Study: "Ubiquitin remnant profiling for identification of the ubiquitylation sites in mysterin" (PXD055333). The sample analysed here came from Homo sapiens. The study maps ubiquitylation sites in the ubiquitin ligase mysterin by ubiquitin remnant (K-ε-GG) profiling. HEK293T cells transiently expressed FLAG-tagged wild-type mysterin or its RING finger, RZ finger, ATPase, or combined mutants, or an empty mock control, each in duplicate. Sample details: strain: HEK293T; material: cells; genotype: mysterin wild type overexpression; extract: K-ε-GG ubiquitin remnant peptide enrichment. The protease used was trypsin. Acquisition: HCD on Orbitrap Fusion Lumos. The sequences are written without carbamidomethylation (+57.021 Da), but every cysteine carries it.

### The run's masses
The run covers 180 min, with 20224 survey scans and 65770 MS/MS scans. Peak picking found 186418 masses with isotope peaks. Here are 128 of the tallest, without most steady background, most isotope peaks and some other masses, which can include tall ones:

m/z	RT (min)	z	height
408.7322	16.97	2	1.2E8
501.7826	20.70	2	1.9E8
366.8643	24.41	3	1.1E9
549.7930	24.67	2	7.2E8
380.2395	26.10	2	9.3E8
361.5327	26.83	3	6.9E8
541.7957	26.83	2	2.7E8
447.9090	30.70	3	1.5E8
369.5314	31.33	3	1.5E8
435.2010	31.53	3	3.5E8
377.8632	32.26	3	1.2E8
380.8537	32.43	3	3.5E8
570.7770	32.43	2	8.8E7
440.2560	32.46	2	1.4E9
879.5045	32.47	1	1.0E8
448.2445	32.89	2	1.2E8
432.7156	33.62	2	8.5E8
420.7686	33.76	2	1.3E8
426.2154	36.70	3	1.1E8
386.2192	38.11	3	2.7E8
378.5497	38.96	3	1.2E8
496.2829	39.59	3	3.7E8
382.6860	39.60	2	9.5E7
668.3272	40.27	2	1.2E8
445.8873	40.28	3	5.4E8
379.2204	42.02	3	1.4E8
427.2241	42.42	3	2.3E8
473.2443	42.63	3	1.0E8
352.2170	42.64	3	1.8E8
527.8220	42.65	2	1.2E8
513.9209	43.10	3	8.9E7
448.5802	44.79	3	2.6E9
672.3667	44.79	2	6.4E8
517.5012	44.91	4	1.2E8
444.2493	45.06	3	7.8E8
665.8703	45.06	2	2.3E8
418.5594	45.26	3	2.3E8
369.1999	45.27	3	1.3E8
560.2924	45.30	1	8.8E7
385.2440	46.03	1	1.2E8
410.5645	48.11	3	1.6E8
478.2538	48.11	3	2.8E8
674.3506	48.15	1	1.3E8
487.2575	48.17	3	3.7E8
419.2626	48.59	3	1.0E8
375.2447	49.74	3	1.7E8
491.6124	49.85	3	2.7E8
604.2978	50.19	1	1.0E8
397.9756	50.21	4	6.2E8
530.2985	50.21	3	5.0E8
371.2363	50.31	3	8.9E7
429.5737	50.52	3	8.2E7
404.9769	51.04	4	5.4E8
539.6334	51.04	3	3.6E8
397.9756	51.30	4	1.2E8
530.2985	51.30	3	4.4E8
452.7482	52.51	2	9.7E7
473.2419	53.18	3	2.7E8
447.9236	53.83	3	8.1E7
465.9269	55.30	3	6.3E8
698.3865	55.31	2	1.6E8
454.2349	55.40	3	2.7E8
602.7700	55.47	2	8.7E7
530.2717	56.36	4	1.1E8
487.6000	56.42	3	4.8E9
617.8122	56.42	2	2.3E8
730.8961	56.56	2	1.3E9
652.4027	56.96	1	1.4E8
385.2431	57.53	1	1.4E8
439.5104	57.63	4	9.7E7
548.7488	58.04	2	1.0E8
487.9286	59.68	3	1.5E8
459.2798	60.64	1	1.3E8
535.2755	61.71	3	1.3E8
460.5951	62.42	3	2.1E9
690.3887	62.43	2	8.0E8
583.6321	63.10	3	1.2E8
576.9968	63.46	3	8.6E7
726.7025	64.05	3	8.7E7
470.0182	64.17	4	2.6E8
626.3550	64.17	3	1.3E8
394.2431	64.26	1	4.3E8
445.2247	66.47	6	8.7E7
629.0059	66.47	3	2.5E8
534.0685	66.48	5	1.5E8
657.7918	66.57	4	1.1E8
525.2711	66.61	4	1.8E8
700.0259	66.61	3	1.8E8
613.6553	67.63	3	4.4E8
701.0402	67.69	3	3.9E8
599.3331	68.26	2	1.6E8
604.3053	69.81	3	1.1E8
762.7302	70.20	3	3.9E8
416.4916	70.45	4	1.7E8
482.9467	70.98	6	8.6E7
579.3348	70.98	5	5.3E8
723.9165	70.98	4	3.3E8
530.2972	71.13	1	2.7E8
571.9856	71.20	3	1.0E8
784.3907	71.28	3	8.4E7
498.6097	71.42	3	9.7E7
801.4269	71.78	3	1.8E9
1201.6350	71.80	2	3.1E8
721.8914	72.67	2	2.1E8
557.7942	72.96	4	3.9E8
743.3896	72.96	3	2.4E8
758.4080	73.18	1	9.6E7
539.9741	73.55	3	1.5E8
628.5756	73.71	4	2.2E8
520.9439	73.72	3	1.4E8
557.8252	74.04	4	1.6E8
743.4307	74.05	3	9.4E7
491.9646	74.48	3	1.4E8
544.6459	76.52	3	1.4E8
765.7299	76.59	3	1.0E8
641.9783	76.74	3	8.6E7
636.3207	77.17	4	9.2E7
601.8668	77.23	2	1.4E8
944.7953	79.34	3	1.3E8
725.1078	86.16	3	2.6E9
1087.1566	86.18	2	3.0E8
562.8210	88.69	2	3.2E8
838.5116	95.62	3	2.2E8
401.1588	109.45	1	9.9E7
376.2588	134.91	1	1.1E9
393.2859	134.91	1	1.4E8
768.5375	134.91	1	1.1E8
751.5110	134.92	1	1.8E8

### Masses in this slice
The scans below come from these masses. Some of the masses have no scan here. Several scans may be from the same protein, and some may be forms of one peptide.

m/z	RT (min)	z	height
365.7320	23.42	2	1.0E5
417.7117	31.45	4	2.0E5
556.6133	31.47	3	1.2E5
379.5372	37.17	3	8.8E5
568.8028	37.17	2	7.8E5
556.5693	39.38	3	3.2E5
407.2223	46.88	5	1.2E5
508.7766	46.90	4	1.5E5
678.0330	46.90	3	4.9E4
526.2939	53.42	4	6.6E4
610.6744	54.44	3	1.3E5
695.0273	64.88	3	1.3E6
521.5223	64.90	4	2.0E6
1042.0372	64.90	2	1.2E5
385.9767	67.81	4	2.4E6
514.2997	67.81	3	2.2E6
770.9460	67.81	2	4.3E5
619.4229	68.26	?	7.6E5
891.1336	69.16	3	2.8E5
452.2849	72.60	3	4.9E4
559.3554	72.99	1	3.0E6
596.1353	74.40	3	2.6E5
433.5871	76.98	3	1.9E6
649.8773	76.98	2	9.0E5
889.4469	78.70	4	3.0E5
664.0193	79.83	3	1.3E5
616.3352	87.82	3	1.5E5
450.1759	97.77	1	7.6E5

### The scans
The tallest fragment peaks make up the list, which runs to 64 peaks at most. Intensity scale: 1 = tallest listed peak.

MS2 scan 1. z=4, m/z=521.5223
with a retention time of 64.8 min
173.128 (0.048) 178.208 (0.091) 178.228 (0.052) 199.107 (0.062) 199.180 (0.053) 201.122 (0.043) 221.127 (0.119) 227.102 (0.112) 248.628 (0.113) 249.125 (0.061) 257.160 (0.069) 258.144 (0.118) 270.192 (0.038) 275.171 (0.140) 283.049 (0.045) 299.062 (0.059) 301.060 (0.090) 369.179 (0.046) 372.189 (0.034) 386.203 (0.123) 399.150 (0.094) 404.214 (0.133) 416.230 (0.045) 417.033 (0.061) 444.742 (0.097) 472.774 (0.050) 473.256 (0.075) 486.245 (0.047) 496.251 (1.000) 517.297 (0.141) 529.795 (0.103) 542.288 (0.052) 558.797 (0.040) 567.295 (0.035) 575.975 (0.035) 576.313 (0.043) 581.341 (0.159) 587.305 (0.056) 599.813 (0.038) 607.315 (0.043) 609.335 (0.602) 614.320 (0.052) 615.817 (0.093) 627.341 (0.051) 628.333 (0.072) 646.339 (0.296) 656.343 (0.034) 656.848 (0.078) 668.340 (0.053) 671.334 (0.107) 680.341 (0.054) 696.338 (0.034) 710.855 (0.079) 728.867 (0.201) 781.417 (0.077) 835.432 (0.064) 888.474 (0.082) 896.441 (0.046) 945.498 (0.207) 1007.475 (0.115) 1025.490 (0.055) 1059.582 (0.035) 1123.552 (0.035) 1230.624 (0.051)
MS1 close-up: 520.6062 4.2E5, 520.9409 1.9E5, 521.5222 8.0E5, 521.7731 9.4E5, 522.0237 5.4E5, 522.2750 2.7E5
Assigned peaks: 199.11 (internal-PE-CO); 227.10 (internal-PE); 248.63 (b4-H2O^2+); 257.16 (y2-H2O); 258.14 (y2-NH3); 270.19 (internal-LR); 275.17 (y2); 372.19 (internal-K(gg)E); 386.20 (y3-H2O); 399.15 (internal-PEGD); 404.21 (y3); 444.74 (y6^2+); 473.26 (y7^2+); 486.25 (y12^3+); 496.25 (b4-H2O); 517.30 (y4); 529.80 (y8^2+); 575.98 (y14^3+); 576.31 (y14^3+ isotope); 587.31 (y9^2+); 609.34 (b5-H2O); 615.82 (y10^2+); 627.34 (b5); 628.33 (y5-H2O); 646.34 (y5); 671.33 (y11-H2O^2+); 680.34 (y11^2+); 710.86 (b12-NH3^2+); 728.87 (y12^2+); 835.43 (b7-H2O); 888.47 (y6); 896.44 (b15-NH3^2+); 945.50 (y7); 1007.48 (b9-H2O); 1025.49 (b9); 1230.62 (y10)
Candidate: EDLRLPEGDLGK(gg)EIEQK
How sure: 99%
Close rivals: n/a
Source protein: Eukaryotic translation initiation factor 5A-1 (EIF5A, P63241) (or a close relative)

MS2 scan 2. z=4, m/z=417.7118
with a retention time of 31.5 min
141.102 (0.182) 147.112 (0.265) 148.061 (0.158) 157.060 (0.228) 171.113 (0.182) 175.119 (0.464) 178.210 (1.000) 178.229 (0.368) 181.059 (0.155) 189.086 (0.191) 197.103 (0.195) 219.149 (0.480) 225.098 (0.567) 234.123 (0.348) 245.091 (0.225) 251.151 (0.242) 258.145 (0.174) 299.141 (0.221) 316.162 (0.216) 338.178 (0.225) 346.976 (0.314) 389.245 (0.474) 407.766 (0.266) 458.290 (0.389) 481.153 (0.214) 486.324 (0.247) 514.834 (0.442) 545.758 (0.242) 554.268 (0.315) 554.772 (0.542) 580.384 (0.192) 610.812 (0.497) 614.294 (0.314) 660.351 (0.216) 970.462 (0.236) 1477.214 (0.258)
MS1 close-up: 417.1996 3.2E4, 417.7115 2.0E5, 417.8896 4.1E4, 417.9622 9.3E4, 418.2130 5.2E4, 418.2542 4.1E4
Assigned peaks: 147.11 (y1); 258.15 (y2-H2O); 545.76 (y8-NH3^2+); 554.27 (y8^2+); 610.81 (y9^2+); 614.29 (y5); 660.35 (y10^2+); 970.46 (y7)
Candidate: SNFVLHNK(gg)SHNEK
How sure: 99%
Close rivals: n/a
Source protein: Zinc finger protein 460 (ZNF460, Q14592)

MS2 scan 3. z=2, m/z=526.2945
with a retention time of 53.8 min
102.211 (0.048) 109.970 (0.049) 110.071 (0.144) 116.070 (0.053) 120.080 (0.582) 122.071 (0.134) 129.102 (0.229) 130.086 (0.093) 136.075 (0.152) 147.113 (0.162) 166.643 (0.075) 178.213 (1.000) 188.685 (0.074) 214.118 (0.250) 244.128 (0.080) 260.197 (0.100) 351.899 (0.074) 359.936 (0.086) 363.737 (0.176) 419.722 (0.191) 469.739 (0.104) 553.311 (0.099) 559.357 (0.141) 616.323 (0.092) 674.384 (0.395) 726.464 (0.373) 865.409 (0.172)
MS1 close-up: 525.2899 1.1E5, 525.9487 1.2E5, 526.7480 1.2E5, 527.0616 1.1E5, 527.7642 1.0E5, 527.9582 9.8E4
Assigned peaks: nothing assigned
Candidate: unknown

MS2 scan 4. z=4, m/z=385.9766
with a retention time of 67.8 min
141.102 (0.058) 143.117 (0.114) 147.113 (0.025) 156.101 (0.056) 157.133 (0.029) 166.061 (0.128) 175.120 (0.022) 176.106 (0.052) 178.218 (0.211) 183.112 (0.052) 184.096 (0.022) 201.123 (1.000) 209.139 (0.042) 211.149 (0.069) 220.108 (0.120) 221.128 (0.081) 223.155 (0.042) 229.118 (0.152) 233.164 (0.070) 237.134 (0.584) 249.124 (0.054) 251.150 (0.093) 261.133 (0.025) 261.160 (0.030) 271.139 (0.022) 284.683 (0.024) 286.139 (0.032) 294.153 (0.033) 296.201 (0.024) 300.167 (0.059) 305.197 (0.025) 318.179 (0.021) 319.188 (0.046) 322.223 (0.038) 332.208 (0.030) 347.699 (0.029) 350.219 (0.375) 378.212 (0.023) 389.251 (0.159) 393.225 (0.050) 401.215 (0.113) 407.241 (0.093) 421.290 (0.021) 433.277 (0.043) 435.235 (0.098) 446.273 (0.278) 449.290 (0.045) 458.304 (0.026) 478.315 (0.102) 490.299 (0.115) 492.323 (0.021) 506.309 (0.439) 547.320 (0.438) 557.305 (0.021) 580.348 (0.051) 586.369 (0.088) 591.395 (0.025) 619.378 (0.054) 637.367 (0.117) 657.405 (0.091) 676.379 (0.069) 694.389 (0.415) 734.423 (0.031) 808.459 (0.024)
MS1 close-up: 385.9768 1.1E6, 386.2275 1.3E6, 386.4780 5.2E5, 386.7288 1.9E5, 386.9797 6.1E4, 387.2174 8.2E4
Assigned peaks: 147.11 (y1); 183.11 (y4^3+); 201.12 (internal-ID-CO); 209.14 (a2); 221.13 (internal-FT-CO); 223.16 (internal-HL-CO); 229.12 (internal-ID); 233.16 (internal-IF-CO); 237.13 (b2); 249.12 (internal-FT); 251.15 (internal-HL); 261.16 (internal-IF); 286.14 (internal-GID); 300.17 (internal-GK(gg)); 322.22 (a3); 332.21 (b3-H2O); 347.70 (y5^2+); 350.22 (b3); 389.25 (y2); 401.22 (internal-TGK(gg)); 407.24 (internal-HLVG); 421.29 (a4); 446.27 (y3); 449.29 (b4); 478.32 (a5); 506.31 (b5); 547.32 (y4); 676.38 (y5-H2O); 694.39 (y5); 734.42 (b7)
Candidate: VHLVGIDIFTGK(gg)K
How sure: 98%
Close rivals: n/a
Source protein: Eukaryotic translation initiation factor 5A-1 (EIF5A, P63241) (or a close relative)

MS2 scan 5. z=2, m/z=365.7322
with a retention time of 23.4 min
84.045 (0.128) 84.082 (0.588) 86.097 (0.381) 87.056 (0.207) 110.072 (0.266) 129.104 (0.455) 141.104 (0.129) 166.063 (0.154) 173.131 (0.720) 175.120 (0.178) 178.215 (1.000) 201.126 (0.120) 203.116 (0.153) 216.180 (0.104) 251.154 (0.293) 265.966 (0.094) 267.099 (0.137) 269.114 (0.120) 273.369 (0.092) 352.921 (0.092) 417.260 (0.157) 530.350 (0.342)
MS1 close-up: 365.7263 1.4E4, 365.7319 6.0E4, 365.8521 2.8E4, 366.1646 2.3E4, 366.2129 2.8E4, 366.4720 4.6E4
Assigned peaks: nothing assigned
Candidate: no reliable match

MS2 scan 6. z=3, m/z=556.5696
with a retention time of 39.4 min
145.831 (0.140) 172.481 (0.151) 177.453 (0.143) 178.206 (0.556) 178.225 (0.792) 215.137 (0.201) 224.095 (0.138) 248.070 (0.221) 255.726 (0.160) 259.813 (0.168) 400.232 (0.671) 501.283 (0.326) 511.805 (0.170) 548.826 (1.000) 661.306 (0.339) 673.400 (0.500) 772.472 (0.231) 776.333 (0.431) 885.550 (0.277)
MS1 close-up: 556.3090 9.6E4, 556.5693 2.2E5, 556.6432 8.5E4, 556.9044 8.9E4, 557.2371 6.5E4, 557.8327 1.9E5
Assigned peaks: 248.07 (b2); 400.23 (y3); 501.28 (y4); 661.31 (y5); 776.33 (y6)
Candidate: SCCK(gg)LEDCTPQR
How sure: 90%
Close rivals: n/a
Source protein: Tetraspanin-6 (TSPAN6, O43657)

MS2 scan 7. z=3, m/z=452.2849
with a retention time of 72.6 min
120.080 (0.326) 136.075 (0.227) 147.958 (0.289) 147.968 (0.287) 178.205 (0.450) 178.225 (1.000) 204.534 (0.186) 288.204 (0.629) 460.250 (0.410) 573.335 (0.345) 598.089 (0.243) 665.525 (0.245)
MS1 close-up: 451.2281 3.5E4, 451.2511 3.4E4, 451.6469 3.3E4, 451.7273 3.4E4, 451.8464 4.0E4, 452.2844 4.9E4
Assigned peaks: 288.20 (y2); 460.25 (y4); 573.34 (y5)
Candidate: LSK(gg)LIILGDIR
How sure: 90%
Close rivals: n/a
Source protein: DNA helicase B (HELB, Q8NG08)

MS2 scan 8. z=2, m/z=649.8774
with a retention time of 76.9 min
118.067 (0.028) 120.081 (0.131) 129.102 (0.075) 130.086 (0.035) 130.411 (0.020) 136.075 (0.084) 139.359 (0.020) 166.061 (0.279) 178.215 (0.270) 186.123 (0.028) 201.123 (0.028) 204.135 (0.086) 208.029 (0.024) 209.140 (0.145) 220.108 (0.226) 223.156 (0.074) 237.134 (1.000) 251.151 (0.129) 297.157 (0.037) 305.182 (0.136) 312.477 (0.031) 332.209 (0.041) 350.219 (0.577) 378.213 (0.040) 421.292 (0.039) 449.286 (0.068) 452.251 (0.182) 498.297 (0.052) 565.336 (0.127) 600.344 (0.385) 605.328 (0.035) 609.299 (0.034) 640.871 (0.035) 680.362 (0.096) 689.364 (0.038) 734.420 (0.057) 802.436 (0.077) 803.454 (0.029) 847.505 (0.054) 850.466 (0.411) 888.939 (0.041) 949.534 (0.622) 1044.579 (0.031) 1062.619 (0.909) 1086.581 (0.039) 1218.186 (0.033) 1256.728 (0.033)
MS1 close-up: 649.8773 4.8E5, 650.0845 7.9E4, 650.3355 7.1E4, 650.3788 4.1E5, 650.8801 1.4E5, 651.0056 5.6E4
Relative to scan 4, the neutral mass is about 242.14 Da lighter. Shared peaks include that scan's b2, b3, b4 and b7. Shifted by that mass: scan 4's y3 to 204.14 (y2 here), y4 to 305.18 (y3 here), y5 to 452.25 (y4 here).
Assigned peaks: 120.08 (F immonium); 129.10 (y1-H2O); 130.09 (y1-NH3); 186.12 (y2-H2O); 204.14 (y2); 209.14 (a2); 223.16 (internal-HL-CO); 237.13 (b2); 251.15 (internal-HL); 305.18 (y3); 332.21 (b3-H2O); 350.22 (b3); 421.29 (a4); 449.29 (b4); 452.25 (y4); 565.34 (y5); 600.34 (y11^2+); 640.87 (precursor-H2O^2+); 680.36 (y6); 734.42 (b7); 847.51 (b8); 850.47 (y8); 949.53 (y9); 1062.62 (y10)
Candidate: VHLVGIDIFTGK
How sure: 99%
Close rivals: n/a
Source protein: Eukaryotic translation initiation factor 5A-1 (EIF5A, P63241) (or a close relative)

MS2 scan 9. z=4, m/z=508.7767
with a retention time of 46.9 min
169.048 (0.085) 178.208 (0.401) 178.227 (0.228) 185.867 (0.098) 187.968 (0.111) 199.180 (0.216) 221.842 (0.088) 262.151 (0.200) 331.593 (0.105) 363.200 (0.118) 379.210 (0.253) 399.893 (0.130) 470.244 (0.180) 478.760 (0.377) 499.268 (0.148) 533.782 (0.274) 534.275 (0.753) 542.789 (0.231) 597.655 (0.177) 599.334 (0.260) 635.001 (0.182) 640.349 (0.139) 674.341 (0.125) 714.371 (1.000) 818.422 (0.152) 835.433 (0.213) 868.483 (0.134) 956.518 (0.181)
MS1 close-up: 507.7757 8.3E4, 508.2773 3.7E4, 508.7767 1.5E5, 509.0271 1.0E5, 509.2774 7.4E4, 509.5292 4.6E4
Assigned peaks: 262.15 (y2); 379.21 (b3); 399.89 (y9^3+); 470.24 (y4); 478.76 (y7^2+); 533.78 (y8-H2O^2+); 534.28 (y8-NH3^2+); 542.79 (y8^2+); 597.66 (y15^3+); 599.33 (y9^2+); 640.35 (y16^3+); 714.37 (y6); 818.42 (b8-NH3); 835.43 (b8); 956.52 (y7)
Candidate: LQHLQGSALQK(gg)PFHASR
How sure: 99%
Close rivals: n/a
Source protein: Coiled-coil domain-containing protein 22 (CCDC22, O60826)

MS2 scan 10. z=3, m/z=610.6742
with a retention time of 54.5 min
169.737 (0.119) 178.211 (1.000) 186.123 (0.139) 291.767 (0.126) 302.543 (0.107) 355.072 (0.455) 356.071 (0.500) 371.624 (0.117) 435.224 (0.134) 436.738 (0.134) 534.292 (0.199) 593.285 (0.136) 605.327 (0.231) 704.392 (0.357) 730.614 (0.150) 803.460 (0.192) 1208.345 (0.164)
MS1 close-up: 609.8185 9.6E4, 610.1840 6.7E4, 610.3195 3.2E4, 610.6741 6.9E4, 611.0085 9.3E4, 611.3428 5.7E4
Assigned peaks: 435.22 (y5); 534.29 (y6); 605.33 (y7); 704.39 (y8); 803.46 (y9)
Candidate: SQGK(gg)VLQATVVAVGSGSK
How sure: 90%
Close rivals: n/a
Source protein: 10 kDa heat shock protein, mitochondrial (HSPE1, P61604)

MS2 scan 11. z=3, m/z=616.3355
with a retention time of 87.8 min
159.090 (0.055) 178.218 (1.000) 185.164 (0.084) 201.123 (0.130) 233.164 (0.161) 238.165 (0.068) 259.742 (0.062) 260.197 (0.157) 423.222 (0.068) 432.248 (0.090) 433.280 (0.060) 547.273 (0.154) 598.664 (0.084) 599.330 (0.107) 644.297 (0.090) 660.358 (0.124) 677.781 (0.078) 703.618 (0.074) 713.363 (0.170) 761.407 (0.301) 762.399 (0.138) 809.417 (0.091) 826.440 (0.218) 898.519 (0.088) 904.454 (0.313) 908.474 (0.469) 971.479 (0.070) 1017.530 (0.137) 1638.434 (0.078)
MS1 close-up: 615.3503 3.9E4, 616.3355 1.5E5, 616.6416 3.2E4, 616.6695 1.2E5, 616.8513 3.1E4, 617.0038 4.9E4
Assigned peaks: 201.12 (a2); 260.20 (y2); 432.25 (y4); 547.27 (y5); 660.36 (y6); 713.36 (b6); 761.41 (y7); 809.42 (b7-NH3); 826.44 (b7); 908.47 (y8)
Candidate: DLK(gg)AGNILFTLDGDIK
How sure: 99%
Close rivals: n/a
Source protein: STE20-like serine/threonine-protein kinase (SLK, Q9H2G2)

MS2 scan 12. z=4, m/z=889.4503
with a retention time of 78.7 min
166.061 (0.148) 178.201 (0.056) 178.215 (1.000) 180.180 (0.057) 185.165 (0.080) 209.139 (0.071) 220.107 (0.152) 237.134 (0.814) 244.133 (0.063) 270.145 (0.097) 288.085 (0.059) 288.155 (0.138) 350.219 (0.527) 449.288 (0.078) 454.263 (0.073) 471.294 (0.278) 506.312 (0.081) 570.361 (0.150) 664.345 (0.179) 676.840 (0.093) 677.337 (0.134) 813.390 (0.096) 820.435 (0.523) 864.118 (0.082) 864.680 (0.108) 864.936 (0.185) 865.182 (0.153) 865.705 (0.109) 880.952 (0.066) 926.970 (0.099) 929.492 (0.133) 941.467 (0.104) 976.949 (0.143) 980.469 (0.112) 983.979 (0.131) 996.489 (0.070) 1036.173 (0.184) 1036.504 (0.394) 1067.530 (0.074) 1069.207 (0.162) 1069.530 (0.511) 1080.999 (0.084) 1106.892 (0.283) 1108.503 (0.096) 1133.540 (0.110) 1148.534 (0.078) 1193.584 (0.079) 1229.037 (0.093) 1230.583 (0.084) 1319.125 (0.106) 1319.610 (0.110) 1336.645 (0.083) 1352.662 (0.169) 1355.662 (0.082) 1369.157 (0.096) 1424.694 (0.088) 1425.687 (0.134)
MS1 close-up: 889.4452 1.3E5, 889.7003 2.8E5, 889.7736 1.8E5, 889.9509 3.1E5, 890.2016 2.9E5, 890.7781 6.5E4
Relative to scan 4, this peptide measures about 2013.89 Da heavier. Shared peaks include that scan's b2, b3, b4 and b5.
Assigned peaks: 209.14 (a2); 237.13 (b2); 350.22 (b3); 449.29 (b4); 454.26 (y4-NH3); 471.29 (y4); 506.31 (b5); 570.36 (y5); 676.84 (y12^2+); 677.34 (y12^2+ isotope); 813.39 (y14^2+); 864.68 (y29^4+); 864.94 (y29^4+ isotope); 865.18 (y29^4+ 2nd isotope); 1036.17 (y26^3+); 1036.50 (y26^3+ isotope); 1067.53 (y9); 1069.21 (y27^3+); 1081.00 (y18^2+); 1106.89 (y28^3+); 1230.58 (y20^2+); 1352.66 (y12)
Candidate: VHLVGIDIFTGK(gg)KYEDICPSTHNMDVPNIK
How sure: 65%
Close rivals: VHLVGIDIFTGKK(gg)YEDICPSTHNMDVPNIK [25%]
Source protein: Eukaryotic translation initiation factor 5A-1 (EIF5A, P63241) (or a close relative)

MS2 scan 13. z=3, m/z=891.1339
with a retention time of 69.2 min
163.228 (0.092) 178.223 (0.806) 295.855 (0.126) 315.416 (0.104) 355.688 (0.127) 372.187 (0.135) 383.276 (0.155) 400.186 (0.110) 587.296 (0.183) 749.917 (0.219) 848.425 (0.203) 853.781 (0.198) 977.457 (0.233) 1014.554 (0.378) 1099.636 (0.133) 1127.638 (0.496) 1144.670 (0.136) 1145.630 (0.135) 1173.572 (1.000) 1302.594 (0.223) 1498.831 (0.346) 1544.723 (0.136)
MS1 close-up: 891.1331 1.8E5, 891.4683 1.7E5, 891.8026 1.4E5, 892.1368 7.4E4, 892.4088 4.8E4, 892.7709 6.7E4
Assigned peaks: 372.19 (internal-K(gg)E); 383.28 (b3); 400.19 (internal-AVDN); 587.30 (y11^2+); 749.92 (b12^2+); 848.43 (y8); 977.46 (y9); 1014.55 (b9); 1127.64 (b10); 1173.57 (y11); 1302.59 (y12); 1498.83 (b12)
Candidate: ILRPGGCLFLK(gg)EPVETAVDNNSK
How sure: 90%
Close rivals: n/a
Source protein: Anamorsin (CIAPIN1, Q6FI81)

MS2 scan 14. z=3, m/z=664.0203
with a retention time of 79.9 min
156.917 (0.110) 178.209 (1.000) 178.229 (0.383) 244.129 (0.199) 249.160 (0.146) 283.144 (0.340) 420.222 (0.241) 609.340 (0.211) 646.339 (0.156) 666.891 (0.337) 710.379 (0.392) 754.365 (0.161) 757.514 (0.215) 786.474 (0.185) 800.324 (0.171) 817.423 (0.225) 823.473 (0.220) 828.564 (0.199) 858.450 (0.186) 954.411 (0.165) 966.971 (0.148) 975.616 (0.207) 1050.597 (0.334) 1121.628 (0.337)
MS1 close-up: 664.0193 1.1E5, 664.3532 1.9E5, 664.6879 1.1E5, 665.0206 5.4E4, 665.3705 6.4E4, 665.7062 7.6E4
Assigned peaks: 283.14 (a2); 609.34 (y4); 710.38 (y5); 823.47 (y6); 1050.60 (y9); 1121.63 (y10)
Candidate: FYAYNPLAGGLLTGK(gg)YK
How sure: 80%
Close rivals: FYAYNPLAGGLLTGKYK(gg) [5%]
Source protein: Aflatoxin B1 aldehyde reductase member 2 (AKR7A2, O43488) (or a close relative)

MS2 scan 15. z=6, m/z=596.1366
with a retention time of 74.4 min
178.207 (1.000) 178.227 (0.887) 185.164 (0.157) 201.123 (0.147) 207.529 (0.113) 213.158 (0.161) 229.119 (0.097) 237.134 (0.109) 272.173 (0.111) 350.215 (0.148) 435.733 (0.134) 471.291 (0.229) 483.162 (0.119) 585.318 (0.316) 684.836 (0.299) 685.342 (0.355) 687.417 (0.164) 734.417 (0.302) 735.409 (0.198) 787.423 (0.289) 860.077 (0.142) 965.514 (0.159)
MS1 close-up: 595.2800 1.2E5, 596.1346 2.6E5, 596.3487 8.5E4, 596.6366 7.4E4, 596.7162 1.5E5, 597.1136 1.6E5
Assigned peaks: 237.13 (b2); 350.22 (b3); 471.29 (y4); 684.84 (y12^2+); 685.34 (y12^2+ isotope); 734.42 (b7); 965.51 (b16^2+)
Candidate: VHLVGIDIFTGKK(gg)YEDICPSTHNM(ox)DVPNIK picked at isotope +1
How sure: 30%
Close rivals: VHLVGIDIFTGK(gg)KYEDICPSTHNM(ox)DVPNIK picked at isotope +1 [30%]
Source protein: Eukaryotic translation initiation factor 5A-1 (EIF5A, P63241) (or a close relative), if the peptide is right

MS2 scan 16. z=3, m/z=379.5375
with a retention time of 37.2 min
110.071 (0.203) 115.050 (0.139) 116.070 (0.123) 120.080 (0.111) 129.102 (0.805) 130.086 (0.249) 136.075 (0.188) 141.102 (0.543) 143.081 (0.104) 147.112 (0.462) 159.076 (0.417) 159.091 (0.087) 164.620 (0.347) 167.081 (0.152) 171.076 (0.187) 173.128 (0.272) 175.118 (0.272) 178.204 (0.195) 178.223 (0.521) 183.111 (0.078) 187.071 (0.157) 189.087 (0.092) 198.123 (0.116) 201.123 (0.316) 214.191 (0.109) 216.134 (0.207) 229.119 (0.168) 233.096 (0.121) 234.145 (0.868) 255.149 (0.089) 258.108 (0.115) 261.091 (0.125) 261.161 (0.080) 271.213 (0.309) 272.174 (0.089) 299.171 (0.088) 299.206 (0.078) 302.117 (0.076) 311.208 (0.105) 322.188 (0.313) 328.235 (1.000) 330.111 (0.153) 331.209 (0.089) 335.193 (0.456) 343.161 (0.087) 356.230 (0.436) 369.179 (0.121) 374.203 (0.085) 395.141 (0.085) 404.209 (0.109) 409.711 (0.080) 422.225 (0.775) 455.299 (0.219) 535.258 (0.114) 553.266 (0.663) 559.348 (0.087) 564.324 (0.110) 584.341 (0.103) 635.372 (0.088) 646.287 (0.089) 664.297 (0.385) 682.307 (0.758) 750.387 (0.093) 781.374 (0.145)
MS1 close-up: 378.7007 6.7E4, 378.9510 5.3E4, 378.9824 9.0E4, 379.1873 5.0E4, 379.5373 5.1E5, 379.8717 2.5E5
Assigned peaks: 129.10 (y1-H2O); 130.09 (y1-NH3); 147.11 (y1); 171.08 (internal-ST-H2O); 189.09 (internal-ST); 201.12 (internal-VE-CO); 216.13 (y2-H2O); 229.12 (internal-VE); 233.10 (internal-EM-CO); 234.15 (y2); 261.09 (internal-EM); 328.24 (a2); 335.19 (y3); 356.23 (b2); 404.21 (y4-H2O); 422.23 (y4); 455.30 (b3); 535.26 (y5-H2O); 553.27 (y5); 584.34 (b4); 664.30 (y6-H2O); 682.31 (y6); 781.37 (y7)
Candidate: K(gg)IVEMSTSK
How sure: 99%
Close rivals: n/a
Source protein: Eukaryotic translation initiation factor 5A-1 (EIF5A, P63241) (or a close relative)

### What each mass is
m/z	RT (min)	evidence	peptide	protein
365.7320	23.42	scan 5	unassigned	-
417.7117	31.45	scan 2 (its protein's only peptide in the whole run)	SNFVLHNK(gg)SHNEK	ZNF460 (rests on one peptide)
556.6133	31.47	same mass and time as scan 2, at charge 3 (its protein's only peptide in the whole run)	SNFVLHNK(gg)SHNEK	ZNF460 (rests on one peptide)
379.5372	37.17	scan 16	K(gg)IVEMSTSK	EIF5A (or a close relative)
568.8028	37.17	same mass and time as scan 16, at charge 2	K(gg)IVEMSTSK	EIF5A (or a close relative)
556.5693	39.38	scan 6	SCCK(gg)LEDCTPQR	TSPAN6
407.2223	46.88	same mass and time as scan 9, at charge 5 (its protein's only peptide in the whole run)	LQHLQGSALQK(gg)PFHASR	CCDC22 (rests on one peptide)
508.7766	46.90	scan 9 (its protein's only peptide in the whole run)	LQHLQGSALQK(gg)PFHASR	CCDC22 (rests on one peptide)
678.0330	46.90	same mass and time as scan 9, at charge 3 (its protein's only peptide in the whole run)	LQHLQGSALQK(gg)PFHASR	CCDC22 (rests on one peptide)
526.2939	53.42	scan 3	unassigned	-
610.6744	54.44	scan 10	SQGK(gg)VLQATVVAVGSGSK	HSPE1
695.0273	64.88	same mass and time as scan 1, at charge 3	EDLRLPEGDLGK(gg)EIEQK	EIF5A (or a close relative)
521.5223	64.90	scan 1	EDLRLPEGDLGK(gg)EIEQK	EIF5A (or a close relative)
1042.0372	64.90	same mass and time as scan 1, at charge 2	EDLRLPEGDLGK(gg)EIEQK	EIF5A (or a close relative)
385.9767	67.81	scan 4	VHLVGIDIFTGK(gg)K	EIF5A (or a close relative)
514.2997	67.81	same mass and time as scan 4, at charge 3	VHLVGIDIFTGK(gg)K	EIF5A (or a close relative)
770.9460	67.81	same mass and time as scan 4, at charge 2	VHLVGIDIFTGK(gg)K	EIF5A (or a close relative)
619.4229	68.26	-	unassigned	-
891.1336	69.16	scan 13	ILRPGGCLFLK(gg)EPVETAVDNNSK	CIAPIN1
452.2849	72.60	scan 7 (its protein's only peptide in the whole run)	LSK(gg)LIILGDIR	HELB (rests on one peptide)
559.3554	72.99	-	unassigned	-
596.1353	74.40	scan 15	VHLVGIDIFTGKK(gg)YEDICPSTHNM(ox)DVPNIK picked at isotope +1 (only a guess)	EIF5A (or a close relative), if the peptide is right
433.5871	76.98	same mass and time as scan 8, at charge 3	VHLVGIDIFTGK	EIF5A (or a close relative)
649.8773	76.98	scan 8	VHLVGIDIFTGK	EIF5A (or a close relative)
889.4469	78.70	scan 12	VHLVGIDIFTGK(gg)KYEDICPSTHNMDVPNIK (site uncertain)	EIF5A (or a close relative)
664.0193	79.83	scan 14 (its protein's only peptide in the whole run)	FYAYNPLAGGLLTGK(gg)YK (site uncertain)	AKR7A2 (or a close relative) (rests on one peptide)
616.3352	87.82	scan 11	DLK(gg)AGNILFTLDGDIK	SLK
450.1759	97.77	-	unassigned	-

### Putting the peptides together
- Scans 1, 4, 8, 12 and 16: 5 peptides of Eukaryotic translation initiation factor 5A-1 (EIF5A, P63241). These scans cover residues 39-47, 56-85 and 110-126 of its 154 residues. Each could also come from a close relative. Scan 15 may belong here too.